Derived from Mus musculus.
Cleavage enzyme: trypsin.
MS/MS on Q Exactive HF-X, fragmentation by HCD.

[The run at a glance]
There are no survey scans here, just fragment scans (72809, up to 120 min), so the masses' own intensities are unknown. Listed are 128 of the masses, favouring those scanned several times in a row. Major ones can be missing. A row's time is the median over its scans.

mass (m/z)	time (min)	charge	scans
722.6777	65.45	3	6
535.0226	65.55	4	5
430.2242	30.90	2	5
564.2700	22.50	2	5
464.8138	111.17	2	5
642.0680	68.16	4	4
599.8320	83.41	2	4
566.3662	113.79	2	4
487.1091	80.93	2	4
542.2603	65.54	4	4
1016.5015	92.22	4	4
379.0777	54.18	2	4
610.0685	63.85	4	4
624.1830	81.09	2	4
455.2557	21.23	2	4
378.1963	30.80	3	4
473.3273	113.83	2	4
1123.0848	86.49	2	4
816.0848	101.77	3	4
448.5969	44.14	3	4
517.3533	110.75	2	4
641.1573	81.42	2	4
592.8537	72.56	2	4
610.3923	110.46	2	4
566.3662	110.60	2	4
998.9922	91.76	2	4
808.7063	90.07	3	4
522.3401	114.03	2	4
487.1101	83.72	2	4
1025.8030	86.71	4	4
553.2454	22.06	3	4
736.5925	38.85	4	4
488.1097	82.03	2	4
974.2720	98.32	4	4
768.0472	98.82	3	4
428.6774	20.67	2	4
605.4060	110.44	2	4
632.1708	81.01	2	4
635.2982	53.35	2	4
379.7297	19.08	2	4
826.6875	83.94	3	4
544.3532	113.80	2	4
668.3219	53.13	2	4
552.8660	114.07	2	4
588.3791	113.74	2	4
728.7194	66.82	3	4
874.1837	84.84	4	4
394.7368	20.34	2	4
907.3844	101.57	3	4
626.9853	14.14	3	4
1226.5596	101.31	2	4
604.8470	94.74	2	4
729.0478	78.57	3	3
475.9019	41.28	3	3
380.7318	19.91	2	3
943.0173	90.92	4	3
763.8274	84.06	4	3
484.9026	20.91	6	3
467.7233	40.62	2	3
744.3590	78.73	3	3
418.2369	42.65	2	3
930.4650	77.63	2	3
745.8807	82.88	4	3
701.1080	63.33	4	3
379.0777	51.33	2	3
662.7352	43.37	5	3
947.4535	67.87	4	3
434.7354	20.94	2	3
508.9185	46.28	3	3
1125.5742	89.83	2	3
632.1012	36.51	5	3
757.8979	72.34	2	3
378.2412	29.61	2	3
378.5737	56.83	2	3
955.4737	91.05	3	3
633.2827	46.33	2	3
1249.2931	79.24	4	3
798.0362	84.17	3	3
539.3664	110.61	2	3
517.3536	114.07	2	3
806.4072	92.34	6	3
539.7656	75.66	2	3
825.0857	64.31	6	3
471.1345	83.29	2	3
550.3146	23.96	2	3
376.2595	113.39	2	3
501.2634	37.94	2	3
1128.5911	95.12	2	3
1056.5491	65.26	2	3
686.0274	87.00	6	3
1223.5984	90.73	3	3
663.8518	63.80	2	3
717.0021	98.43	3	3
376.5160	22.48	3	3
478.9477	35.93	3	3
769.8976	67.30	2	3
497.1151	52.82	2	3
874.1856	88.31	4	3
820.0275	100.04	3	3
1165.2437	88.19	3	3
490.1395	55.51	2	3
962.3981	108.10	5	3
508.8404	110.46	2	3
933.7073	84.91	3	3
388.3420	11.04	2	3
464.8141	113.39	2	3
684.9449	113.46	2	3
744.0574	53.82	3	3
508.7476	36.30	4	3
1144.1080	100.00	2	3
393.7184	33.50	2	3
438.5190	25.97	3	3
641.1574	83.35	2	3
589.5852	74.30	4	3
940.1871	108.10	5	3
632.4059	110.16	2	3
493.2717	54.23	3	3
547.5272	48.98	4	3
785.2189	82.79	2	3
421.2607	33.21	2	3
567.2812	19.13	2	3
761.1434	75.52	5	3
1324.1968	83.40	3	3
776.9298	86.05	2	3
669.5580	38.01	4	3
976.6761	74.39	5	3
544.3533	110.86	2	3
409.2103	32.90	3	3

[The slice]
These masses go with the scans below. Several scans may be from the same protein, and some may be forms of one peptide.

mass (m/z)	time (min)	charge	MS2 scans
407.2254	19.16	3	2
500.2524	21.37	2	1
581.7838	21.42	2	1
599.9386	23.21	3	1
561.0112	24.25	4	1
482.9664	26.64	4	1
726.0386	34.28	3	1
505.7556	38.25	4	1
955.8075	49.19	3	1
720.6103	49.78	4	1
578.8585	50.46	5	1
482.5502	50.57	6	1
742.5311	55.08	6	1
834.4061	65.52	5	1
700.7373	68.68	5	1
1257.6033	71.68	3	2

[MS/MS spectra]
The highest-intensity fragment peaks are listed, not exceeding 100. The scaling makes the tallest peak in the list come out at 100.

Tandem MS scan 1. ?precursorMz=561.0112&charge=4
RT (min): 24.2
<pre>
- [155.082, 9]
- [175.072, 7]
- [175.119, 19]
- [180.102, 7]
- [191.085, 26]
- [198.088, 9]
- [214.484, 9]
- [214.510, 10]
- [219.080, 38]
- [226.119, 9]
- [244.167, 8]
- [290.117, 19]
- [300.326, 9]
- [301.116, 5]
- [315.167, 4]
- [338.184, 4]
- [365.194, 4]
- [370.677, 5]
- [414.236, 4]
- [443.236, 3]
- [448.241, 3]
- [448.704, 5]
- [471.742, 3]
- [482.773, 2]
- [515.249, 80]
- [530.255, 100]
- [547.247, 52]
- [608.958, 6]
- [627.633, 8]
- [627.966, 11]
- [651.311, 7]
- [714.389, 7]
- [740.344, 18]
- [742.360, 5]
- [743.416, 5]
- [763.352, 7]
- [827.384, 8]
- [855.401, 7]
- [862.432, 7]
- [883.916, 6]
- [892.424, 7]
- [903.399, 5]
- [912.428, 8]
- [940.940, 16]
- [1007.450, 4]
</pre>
Best match: M(+15.99)AAAGGGGGGGRYYGGGNEGGRAPK
How sure: probable, 90%
From: Heterogeneous nuclear ribonucleoprotein L (Hnrnpl, Q8R081)
Assigned peaks:
155.082: b2-CH4SO
191.085: a2
219.080: b2
226.119: b3-CH4SO
244.167: y2
290.117: b3
301.116: internal-GNE
443.236: y9++
471.742: y10++
627.633: y21+++
627.966: y21+++ isotope
651.311: y22+++
714.389: y7
855.401: y18++
883.916: y19++
912.428: y20++
940.940: y21++

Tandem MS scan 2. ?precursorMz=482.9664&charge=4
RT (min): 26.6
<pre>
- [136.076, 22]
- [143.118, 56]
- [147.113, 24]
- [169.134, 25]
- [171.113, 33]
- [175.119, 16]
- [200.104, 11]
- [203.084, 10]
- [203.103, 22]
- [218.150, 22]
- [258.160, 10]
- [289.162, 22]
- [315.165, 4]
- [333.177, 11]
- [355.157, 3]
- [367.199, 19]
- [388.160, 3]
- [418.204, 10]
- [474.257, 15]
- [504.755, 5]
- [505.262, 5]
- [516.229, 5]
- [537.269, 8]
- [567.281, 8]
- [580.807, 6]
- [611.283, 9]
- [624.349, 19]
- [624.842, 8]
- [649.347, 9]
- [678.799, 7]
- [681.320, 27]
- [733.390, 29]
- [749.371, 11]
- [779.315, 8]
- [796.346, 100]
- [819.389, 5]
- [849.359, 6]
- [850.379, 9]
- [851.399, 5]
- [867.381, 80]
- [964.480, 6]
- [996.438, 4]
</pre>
Best match: MAAAGGGGGGGRYYGGGNEGGR
How sure: probable, 90%
From: Heterogeneous nuclear ribonucleoprotein L (Hnrnpl, Q8R081)
Assigned peaks:
136.076: Y immonium
175.119: y1
203.084: b2
289.162: y3
418.204: y4
516.229: b7
678.799: y14++
849.359: b20++
Further peaks fit a co-eluting peptide: VADNSFDAK [z=2] - y1 147.113, b2 171.113, y2 218.150, y3 333.177, y5 567.281, y6 681.320, y7 796.346, y8 867.381

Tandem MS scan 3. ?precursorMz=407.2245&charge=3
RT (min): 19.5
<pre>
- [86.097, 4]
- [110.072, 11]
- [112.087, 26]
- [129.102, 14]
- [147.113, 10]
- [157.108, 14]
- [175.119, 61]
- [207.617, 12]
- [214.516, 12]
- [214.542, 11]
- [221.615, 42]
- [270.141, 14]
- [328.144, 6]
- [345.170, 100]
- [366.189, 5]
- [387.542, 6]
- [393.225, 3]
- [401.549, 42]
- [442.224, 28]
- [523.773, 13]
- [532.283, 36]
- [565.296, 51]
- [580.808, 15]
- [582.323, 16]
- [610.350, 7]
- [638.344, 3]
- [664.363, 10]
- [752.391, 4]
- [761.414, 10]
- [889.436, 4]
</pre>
Best match: RMGPPVGGHRR
How sure: confident, 99%
From: Heterogeneous nuclear ribonucleoprotein L (Hnrnpl, Q8R081)
Assigned peaks:
110.072: H immonium
112.087: R-NH3 immonium
157.108: y1-H2O
175.119: y1
221.615: b4++
270.141: b5++
328.144: b3-NH3
345.170: b3
401.549: precursor-NH3+++
442.224: b4
523.773: y10-NH3++
532.283: y10++
565.296: y5-NH3
582.323: y5
610.350: a6
638.344: b6
664.363: y6-NH3
752.391: b8
761.414: y7-NH3

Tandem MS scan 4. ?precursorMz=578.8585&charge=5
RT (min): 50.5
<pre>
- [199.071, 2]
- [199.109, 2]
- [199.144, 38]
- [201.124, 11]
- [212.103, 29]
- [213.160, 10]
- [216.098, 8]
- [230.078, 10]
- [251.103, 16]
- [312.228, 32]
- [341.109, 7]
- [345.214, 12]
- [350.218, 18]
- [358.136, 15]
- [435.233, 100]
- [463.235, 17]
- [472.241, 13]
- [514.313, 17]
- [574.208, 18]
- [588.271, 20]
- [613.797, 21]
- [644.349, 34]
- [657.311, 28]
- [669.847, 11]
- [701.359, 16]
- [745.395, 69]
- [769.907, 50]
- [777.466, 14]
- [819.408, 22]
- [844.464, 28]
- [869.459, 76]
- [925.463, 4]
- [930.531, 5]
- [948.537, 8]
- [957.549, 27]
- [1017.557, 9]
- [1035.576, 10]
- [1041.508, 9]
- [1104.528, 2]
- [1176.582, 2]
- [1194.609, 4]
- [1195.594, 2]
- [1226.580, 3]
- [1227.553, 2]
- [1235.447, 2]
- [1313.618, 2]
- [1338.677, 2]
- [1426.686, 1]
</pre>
Best match: NDQDTWDYTNPNLSGQGDPGSNPNKR
How sure: probable, 90%
From: Heterogeneous nuclear ribonucleoprotein L (Hnrnpl, Q8R081)
Assigned peaks:
230.078: b2
341.109: b3-NH3
358.136: b3
435.233: y8++
514.313: y4
574.208: b5
613.797: y12++
657.311: y13++
819.408: y16++
869.459: y8
1041.508: y10
1226.580: y12
1235.447: b10-H2O
1313.618: y13
1426.686: y14
Further peaks fit a co-eluting peptide: VVLVTGAGGGLGR [z=2] - b2 199.144, b3 312.228, y8 644.349, y9 745.395, y10 844.464, y11 957.549

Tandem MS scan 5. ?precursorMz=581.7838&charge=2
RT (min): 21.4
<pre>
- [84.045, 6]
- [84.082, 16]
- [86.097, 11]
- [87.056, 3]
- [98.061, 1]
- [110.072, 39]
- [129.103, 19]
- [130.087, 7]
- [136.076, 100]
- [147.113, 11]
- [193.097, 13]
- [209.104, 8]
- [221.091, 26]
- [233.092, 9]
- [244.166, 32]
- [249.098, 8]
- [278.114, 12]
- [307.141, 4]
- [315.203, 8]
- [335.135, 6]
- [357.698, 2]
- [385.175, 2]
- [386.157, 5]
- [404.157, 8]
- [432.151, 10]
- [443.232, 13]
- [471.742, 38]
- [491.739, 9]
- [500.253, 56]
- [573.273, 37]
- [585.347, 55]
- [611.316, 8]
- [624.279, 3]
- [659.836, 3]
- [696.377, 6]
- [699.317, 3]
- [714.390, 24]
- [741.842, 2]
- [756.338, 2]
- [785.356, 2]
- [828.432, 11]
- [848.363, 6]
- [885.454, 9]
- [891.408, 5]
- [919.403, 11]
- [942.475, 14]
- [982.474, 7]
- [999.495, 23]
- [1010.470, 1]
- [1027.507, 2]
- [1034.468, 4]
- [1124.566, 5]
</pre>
Relative to scan 1, this peptide measures about 1078.46 Da lighter. Recurring here: that scan's y2, y7, y9++ and y10++.
Best match: YGGGNEGGRAPK
How sure: confident, 99%
From: Heterogeneous nuclear ribonucleoprotein L (Hnrnpl, Q8R081)
Assigned peaks:
84.045: E-H2O immonium
84.082: K-NH3 immonium
87.056: N immonium
129.103: y1-H2O
130.087: y1-NH3
136.076: Y immonium
147.113: y1
193.097: a2
221.091: b2
244.166: y2
278.114: b3
307.141: a4
315.203: y3
335.135: b4
357.698: y7++
432.151: b5-NH3
443.232: y9++
471.742: y10++
491.739: y11-NH3++
500.253: y11++
573.273: precursor-NH3++
585.347: y6
696.377: y7-H2O
714.390: y7
828.432: y8
848.363: b9
885.454: y9
891.408: a10
919.403: b10
942.475: y10
982.474: y11-NH3
999.495: y11

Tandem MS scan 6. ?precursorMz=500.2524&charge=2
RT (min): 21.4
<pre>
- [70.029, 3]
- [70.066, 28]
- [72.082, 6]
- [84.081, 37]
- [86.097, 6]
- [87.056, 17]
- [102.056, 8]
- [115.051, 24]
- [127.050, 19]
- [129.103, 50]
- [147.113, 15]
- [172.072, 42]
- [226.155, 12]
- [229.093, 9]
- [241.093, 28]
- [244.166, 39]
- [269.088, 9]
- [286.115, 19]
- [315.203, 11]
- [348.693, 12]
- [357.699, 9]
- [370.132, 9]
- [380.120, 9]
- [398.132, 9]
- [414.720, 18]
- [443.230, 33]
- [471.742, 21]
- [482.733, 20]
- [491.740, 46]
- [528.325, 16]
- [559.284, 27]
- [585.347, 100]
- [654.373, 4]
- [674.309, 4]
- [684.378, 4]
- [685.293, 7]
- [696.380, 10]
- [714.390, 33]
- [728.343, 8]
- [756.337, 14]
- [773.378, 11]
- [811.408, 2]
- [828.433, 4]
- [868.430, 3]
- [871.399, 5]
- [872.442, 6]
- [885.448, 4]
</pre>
Compared with scan 5, this peptide measures about 163.06 Da lighter. Shared peaks include that scan's y3, y6, y7, y7++, y8, y9, y9++ and y10++. Moved by the same mass: scan 5's b3 to 115.051 (b2 here), b4 to 172.072 (b3 here), b10 to 756.337 (b9 here).
Best match: GGGNEGGRAPK
How sure: confident, 99%
From: Heterogeneous nuclear ribonucleoprotein L (Hnrnpl, Q8R081)
Assigned peaks:
70.066: P immonium
84.081: K-NH3 immonium
87.056: a2
102.056: E immonium
115.051: b2
129.103: y1-H2O
147.113: y1
172.072: b3
226.155: y2-H2O
229.093: internal-GGN
244.166: y2
269.088: b4-NH3
286.115: b4
315.203: y3
348.693: y7-H2O++
357.699: y7++
398.132: b5-NH3
414.720: y8++
443.230: y9++
471.742: y10++
491.740: precursor-NH3++
528.325: y5
585.347: y6
696.380: y7-H2O
714.390: y7
728.343: a9
756.337: b9
811.408: y8-NH3
828.433: y8
868.430: y9-NH3
885.448: y9

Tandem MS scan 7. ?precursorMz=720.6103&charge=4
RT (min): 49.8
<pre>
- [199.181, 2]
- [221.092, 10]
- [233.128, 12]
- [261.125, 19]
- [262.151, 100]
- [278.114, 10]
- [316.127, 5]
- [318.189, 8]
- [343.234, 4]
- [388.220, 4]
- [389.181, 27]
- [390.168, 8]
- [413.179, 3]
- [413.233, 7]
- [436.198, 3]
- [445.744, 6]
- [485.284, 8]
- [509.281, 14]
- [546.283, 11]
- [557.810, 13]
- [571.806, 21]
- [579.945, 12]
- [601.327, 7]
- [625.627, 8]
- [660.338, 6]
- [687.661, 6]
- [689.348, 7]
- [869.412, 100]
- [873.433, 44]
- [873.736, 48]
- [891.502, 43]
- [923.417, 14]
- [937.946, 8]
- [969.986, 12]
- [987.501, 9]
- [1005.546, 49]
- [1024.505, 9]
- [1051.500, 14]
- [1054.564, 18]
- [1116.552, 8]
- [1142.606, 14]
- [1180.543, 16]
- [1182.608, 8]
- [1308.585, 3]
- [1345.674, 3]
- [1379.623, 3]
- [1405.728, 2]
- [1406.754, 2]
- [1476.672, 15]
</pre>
Best match: QRQPPLLGDHPAEYGEGR(+14.02)GFPSVDSR
How sure: possible, 60%
From: a variant or close relative of Heterogeneous nuclear ribonucleoprotein L (Hnrnpl, Q8R081), if the peptide is right
Assigned peaks:
221.092: internal-YG
262.151: y2
389.181: internal-GFPS
546.283: y10++
571.806: b10++
579.945: y16+++
625.627: y17+++
869.412: y16++
873.433: b24+++
937.946: y17++
1005.546: b9
1142.606: b10

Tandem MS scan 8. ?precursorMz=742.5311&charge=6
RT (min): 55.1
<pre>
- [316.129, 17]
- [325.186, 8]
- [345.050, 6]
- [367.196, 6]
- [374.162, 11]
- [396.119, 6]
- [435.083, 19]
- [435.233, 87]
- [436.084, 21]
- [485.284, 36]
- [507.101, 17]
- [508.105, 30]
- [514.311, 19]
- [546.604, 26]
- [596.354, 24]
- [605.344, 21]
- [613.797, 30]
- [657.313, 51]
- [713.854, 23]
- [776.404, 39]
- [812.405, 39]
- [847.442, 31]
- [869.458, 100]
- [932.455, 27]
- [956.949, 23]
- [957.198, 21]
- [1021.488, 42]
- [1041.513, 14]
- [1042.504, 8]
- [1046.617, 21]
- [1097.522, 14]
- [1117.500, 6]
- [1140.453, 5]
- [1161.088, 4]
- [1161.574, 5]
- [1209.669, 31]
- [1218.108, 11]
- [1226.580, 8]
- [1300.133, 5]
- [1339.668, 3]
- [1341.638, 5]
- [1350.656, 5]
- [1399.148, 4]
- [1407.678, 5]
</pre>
Compared with scan 4, the neutral mass is about 1559.89 Da heavier. Shared peaks include that scan's y4, y8, y8++, y10, y12, y12++ and y13++.
Best match: IEYAKPTRLNVFKNDQDTWDYTNPNLSGQGDPGSNPNKR
How sure: possible, 60%
From: Heterogeneous nuclear ribonucleoprotein L (Hnrnpl, Q8R081), if the peptide is right
Assigned peaks:
325.186: internal-PNL
435.233: y8++
485.284: internal-TRLN
514.311: y4
546.604: y16+++
613.797: y12++
657.313: y13++
713.854: y14++
812.405: b20+++
869.458: y8
1041.513: y10
1218.108: b20++
1226.580: y12
1341.638: b22-NH3++

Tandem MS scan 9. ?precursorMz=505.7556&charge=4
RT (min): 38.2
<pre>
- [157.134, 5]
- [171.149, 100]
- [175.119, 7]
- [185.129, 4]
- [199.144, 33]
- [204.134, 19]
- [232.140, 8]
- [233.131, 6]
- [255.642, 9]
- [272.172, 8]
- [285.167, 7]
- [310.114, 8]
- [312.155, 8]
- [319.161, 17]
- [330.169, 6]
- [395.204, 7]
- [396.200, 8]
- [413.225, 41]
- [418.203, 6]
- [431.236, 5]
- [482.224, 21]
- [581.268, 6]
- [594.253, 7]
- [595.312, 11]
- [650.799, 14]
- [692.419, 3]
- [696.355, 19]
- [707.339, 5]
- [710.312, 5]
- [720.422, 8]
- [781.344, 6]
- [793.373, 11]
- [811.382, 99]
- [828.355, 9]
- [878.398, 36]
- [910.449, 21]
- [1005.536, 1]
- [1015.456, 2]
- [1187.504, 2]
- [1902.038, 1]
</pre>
Best match: QRQPPLLGDHPAEYGEGR
How sure: confident, 99%
From: a variant or close relative of Heterogeneous nuclear ribonucleoprotein L (Hnrnpl, Q8R081)
Assigned peaks:
175.119: y1
232.140: y2
255.642: b4++
285.167: b2
310.114: internal-GDH
396.200: b3-NH3
413.225: b3
418.203: y4
581.268: y5
594.253: y11++
650.799: y12++
692.419: a6
707.339: y13++
710.312: y6
720.422: b6
781.344: y7
878.398: y8
1005.536: b9
1015.456: y9
1187.504: y11

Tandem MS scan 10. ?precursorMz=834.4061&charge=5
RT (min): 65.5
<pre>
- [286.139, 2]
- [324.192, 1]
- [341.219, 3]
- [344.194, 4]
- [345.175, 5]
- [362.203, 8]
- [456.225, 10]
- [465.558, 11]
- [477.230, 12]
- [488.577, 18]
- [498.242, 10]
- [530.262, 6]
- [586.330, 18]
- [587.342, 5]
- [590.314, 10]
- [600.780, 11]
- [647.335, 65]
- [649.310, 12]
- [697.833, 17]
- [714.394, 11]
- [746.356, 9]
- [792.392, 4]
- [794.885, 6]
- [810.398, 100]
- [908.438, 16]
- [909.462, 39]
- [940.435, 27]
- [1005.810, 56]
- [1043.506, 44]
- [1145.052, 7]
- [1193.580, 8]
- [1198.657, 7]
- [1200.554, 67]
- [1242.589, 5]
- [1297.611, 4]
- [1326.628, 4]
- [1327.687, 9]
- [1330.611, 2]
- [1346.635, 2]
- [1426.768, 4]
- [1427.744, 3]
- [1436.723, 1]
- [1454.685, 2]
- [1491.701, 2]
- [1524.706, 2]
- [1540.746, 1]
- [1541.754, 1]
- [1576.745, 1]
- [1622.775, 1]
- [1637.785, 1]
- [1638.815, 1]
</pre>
Best match: GPSRYGPQYGHPPPPPPPPDYGPHADSPVLMVYGLDQSK
How sure: probable, 90%
From: Heterogeneous nuclear ribonucleoprotein L (Hnrnpl, Q8R081)
Assigned peaks:
286.139: internal-GLD
344.194: y3-H2O
345.175: y3-NH3
362.203: y3
465.558: b13+++
477.230: y4
530.262: b15+++
590.314: y5
600.780: b11++
647.335: y6
649.310: b12++
697.833: b13++
746.356: b14++
792.392: y7-H2O
794.885: b15++
810.398: y7
909.462: y8
940.435: b27+++
1005.810: b29+++
1043.506: b30+++
1145.052: y21++
1193.580: y22++
1200.554: b11
1297.611: b12
1491.701: b14

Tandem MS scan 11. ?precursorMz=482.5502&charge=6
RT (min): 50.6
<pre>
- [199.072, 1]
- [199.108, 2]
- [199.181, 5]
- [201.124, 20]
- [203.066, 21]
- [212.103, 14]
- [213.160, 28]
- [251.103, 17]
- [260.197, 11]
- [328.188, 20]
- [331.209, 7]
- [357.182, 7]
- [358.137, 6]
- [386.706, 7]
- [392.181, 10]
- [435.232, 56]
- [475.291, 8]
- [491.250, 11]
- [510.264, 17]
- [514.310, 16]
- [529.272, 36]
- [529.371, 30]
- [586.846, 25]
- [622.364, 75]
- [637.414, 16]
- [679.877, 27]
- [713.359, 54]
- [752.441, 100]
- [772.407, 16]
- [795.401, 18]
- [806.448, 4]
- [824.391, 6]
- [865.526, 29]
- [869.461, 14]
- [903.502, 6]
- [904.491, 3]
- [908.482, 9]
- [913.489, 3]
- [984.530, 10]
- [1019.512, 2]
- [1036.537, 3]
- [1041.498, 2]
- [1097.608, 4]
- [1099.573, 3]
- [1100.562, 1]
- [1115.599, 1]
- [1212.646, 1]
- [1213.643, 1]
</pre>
The same neutral mass as scan 4, in a different charge state and at about the same time. Recurring here: scan 4's b3, y4, y8, y8++ and y10.
Best match: NDQDTWDYTNPNLSGQGDPGSNPNKR
How sure: possible, 60%
From: Heterogeneous nuclear ribonucleoprotein L (Hnrnpl, Q8R081), if the peptide is right
Assigned peaks:
358.137: b3
386.706: y7++
435.232: y8++
514.310: y4
772.407: y7
869.461: y8
1041.498: y10

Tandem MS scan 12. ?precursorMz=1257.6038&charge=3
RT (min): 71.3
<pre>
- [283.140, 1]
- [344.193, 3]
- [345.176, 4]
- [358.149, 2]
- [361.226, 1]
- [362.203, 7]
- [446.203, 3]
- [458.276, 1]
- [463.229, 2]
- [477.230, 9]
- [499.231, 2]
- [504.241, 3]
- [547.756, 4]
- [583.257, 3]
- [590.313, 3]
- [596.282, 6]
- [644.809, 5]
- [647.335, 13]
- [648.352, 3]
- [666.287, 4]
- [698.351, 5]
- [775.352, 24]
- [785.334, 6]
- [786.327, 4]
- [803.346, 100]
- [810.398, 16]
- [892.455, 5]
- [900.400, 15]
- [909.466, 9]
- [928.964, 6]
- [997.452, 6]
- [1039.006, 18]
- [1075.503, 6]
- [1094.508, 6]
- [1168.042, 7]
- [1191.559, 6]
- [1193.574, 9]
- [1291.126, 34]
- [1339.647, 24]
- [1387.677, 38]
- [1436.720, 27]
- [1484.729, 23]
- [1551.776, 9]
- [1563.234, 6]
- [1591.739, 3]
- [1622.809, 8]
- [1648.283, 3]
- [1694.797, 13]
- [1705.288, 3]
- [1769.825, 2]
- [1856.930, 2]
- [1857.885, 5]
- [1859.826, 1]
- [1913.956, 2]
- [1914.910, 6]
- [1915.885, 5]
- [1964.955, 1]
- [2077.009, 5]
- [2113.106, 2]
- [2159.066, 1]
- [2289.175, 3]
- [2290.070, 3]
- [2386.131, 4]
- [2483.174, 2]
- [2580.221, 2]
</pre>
Relative to scan 10, this peptide measures about 397.20 Da lighter. Shared peaks include that scan's y3, y4, y5, y6, y7, y8 and y22++. Shifted by that mass, divided by the ion's charge: scan 10's b11 to 803.346 (b7 here), b12 to 900.400 (b8 here), b13++ to 499.231 (b9++ here), b14 to 1094.508 (b10 here), b14++ to 547.756 (b10++ here).
Best match: YGPQYGHPPPPPPPPDYGPHADSPVLMVYGLDQSK
How sure: confident, 99%
From: Heterogeneous nuclear ribonucleoprotein L (Hnrnpl, Q8R081)
Assigned peaks:
283.140: internal-GPQ
344.193: y3-H2O
345.176: y3-NH3
358.149: internal-YGH
362.203: y3
446.203: b4
477.230: y4
499.231: b9++
504.241: internal-PPPPD
547.756: b10++
590.313: y5
596.282: b11++
644.809: b12++
647.335: y6
666.287: b6
775.352: a7
785.334: b7-H2O
786.327: b7-NH3
803.346: b7
810.398: y7
900.400: b8
909.466: y8
928.964: y17++
997.452: b9
1039.006: y19++
1094.508: b10
1168.042: b22++
1191.559: b11
1193.574: y22++
1387.677: y26++
1484.729: y28++
1551.776: y14
1622.809: y15
1694.797: b16
1705.288: b32++
1856.930: y17
1913.956: y18
2077.009: y19
2386.131: y22
2483.174: y23
2580.221: y24

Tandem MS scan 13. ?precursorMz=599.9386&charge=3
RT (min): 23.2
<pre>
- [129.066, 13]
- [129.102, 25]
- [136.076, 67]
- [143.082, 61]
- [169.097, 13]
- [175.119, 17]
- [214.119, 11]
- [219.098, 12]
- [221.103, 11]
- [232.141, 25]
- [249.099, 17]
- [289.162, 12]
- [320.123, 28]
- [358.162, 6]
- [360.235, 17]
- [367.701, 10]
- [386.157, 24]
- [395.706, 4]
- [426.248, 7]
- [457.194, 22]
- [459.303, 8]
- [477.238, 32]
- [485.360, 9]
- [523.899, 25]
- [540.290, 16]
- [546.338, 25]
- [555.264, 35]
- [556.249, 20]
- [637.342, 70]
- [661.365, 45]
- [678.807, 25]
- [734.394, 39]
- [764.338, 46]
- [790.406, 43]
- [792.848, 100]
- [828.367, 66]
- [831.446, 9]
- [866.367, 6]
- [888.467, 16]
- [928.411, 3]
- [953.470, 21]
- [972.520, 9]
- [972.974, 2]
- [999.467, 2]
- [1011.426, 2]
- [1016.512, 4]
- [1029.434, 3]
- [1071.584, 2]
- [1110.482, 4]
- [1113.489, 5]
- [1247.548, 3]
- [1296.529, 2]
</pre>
Relative to scan 2, this peptide measures about 131.04 Da lighter. Shared peaks include that scan's y1, y3 and y14++.
Best match: AAAGGGGGGGRYYGGGNEGGR
How sure: confident, 99%
From: Heterogeneous nuclear ribonucleoprotein L (Hnrnpl, Q8R081)
Assigned peaks:
129.066: internal-AG
136.076: Y immonium
143.082: b2
175.119: y1
214.119: b3
232.141: y2
289.162: y3
556.249: b9
678.807: y14++
764.338: y17++
792.848: y18++
828.367: y19++
866.367: y9
1011.426: y10-H2O
1029.434: y10

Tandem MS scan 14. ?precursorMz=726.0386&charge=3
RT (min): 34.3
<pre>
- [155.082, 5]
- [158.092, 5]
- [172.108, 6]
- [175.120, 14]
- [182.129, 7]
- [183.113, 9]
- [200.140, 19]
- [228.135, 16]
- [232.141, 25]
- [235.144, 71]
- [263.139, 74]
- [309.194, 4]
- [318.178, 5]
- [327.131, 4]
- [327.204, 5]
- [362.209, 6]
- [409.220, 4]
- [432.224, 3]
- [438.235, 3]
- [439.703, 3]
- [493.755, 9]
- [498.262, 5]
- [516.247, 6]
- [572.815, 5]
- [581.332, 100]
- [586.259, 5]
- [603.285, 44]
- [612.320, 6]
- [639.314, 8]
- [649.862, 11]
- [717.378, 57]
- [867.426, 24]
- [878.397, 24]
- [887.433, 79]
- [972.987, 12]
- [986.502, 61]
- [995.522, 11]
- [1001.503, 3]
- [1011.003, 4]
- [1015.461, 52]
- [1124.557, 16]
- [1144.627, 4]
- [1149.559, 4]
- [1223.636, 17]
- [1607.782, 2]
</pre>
Compared with scan 9, this peptide measures about 156.10 Da heavier. Recurring here: scan 9's y1, y2, y8 and y9.
Best match: RQRQPPLLGDHPAEYGEGR
How sure: probable, 90%
From: a variant or close relative of Heterogeneous nuclear ribonucleoprotein L (Hnrnpl, Q8R081)
Assigned peaks:
158.092: y1-NH3
175.120: y1
232.141: y2
439.703: y8++
572.815: b10-NH3++
581.332: b10++
649.862: b11++
878.397: y8
972.987: b17++
1001.503: b18++
1015.461: y9
1144.627: b10-NH3
1607.782: y15

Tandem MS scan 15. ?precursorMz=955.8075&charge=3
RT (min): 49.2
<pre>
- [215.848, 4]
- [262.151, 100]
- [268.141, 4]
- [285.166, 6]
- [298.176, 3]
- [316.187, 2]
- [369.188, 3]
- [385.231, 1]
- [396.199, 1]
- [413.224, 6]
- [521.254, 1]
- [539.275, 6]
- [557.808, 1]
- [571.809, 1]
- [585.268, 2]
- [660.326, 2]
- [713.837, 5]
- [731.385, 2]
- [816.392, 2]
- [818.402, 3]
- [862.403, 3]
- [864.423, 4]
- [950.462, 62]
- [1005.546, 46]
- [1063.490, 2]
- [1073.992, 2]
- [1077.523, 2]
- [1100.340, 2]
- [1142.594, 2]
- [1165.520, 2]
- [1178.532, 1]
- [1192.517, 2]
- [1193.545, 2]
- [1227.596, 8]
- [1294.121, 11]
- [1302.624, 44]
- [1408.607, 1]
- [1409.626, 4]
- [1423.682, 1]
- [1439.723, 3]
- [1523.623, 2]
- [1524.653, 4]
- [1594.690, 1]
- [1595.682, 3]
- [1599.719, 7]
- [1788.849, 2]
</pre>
Against scan 9, the neutral mass is about 845.41 Da heavier. Recurring here: that scan's b2, b3 and b9. Shifted by that mass: scan 9's y2 to 1077.523 (y10 here).
Best match: QRQPPLLGDHPAEYGEGRGFPSVDSR
How sure: probable, 90%
From: a variant or close relative of Heterogeneous nuclear ribonucleoprotein L (Hnrnpl, Q8R081)
Assigned peaks:
262.151: y2
268.141: b2-NH3
285.166: b2
385.231: a3
396.199: b3-NH3
413.224: b3
539.275: y10++
571.809: b10++
660.326: y6
713.837: y13++
818.402: y23+++
862.403: y16++
864.423: y8
1005.546: b9
1077.523: y10
1142.594: b10
1294.121: b24-NH3++
1302.624: b24++
1409.626: y13-NH3
1439.723: b13
1788.849: b16

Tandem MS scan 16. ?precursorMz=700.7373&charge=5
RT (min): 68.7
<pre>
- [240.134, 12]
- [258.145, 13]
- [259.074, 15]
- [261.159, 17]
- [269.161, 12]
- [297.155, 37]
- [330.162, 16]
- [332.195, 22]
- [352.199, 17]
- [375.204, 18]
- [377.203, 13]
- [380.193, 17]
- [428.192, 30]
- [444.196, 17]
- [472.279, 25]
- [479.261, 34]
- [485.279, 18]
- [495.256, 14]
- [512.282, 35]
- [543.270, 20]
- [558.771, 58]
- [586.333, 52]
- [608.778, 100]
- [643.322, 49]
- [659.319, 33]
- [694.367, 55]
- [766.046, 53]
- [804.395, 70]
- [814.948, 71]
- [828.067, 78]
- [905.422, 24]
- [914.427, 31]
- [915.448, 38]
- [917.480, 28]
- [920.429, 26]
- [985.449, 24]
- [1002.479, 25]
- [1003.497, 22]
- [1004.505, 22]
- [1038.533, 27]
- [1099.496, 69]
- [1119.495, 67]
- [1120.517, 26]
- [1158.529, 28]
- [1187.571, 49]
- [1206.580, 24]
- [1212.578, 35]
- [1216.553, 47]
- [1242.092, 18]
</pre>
Best match: SKPGAAMVEM(+15.99)ADGYAVDRAITHLNNNFMFGQK
How sure: possible, 55%
Alternative assignments: SKPGAAM(+15.99)VEMADGYAVDRAITHLNNNFMFGQK (unlikely, 35%)
From: Heterogeneous nuclear ribonucleoprotein L (Hnrnpl, Q8R081)
Assigned peaks, taking the likeliest candidate:
240.134: y4++
258.145: y2-NH3
297.155: internal-PGAA
332.195: y3
352.199: b4-H2O
428.192: internal-PGAAM
479.261: y4
495.256: b6-NH3
512.282: b6
643.322: b7
766.046: y20+++
804.395: y21+++
828.067: y22+++
985.449: y8
1038.533: y18++
1099.496: y9
1212.578: y10

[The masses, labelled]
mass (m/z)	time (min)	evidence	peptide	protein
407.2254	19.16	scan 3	RMGPPVGGHRR	Hnrnpl
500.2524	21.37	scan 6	GGGNEGGRAPK	Hnrnpl
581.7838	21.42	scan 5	YGGGNEGGRAPK	Hnrnpl
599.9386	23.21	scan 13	AAAGGGGGGGRYYGGGNEGGR	Hnrnpl
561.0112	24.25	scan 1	M(+15.99)AAAGGGGGGGRYYGGGNEGGRAPK	Hnrnpl
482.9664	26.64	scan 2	MAAAGGGGGGGRYYGGGNEGGR	Hnrnpl
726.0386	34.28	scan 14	RQRQPPLLGDHPAEYGEGR	a variant or close relative of Hnrnpl
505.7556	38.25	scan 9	QRQPPLLGDHPAEYGEGR	a variant or close relative of Hnrnpl
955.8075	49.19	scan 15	QRQPPLLGDHPAEYGEGRGFPSVDSR	a variant or close relative of Hnrnpl
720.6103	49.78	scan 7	QRQPPLLGDHPAEYGEGR(+14.02)GFPSVDSR (uncertain)	a variant or close relative of Hnrnpl, if the peptide is right
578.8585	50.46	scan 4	NDQDTWDYTNPNLSGQGDPGSNPNKR	Hnrnpl
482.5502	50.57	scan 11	NDQDTWDYTNPNLSGQGDPGSNPNKR (uncertain)	Hnrnpl, if the peptide is right
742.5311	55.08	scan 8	IEYAKPTRLNVFKNDQDTWDYTNPNLSGQGDPGSNPNKR (uncertain)	Hnrnpl, if the peptide is right
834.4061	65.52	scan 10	GPSRYGPQYGHPPPPPPPPDYGPHADSPVLMVYGLDQSK	Hnrnpl
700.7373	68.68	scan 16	SKPGAAMVEM(+15.99)ADGYAVDRAITHLNNNFMFGQK (site uncertain)	Hnrnpl
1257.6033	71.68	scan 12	YGPQYGHPPPPPPPPDYGPHADSPVLMVYGLDQSK	Hnrnpl

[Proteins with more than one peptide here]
- Scans 1, 2, 3, 4, 5, 6, 9, 10, 12, 13, 14, 15 and 16: 13 peptides of Heterogeneous nuclear ribonucleoprotein L (Hnrnpl, Q8R081) or of its close relatives. Scans 7, 8 and 11 may belong here too.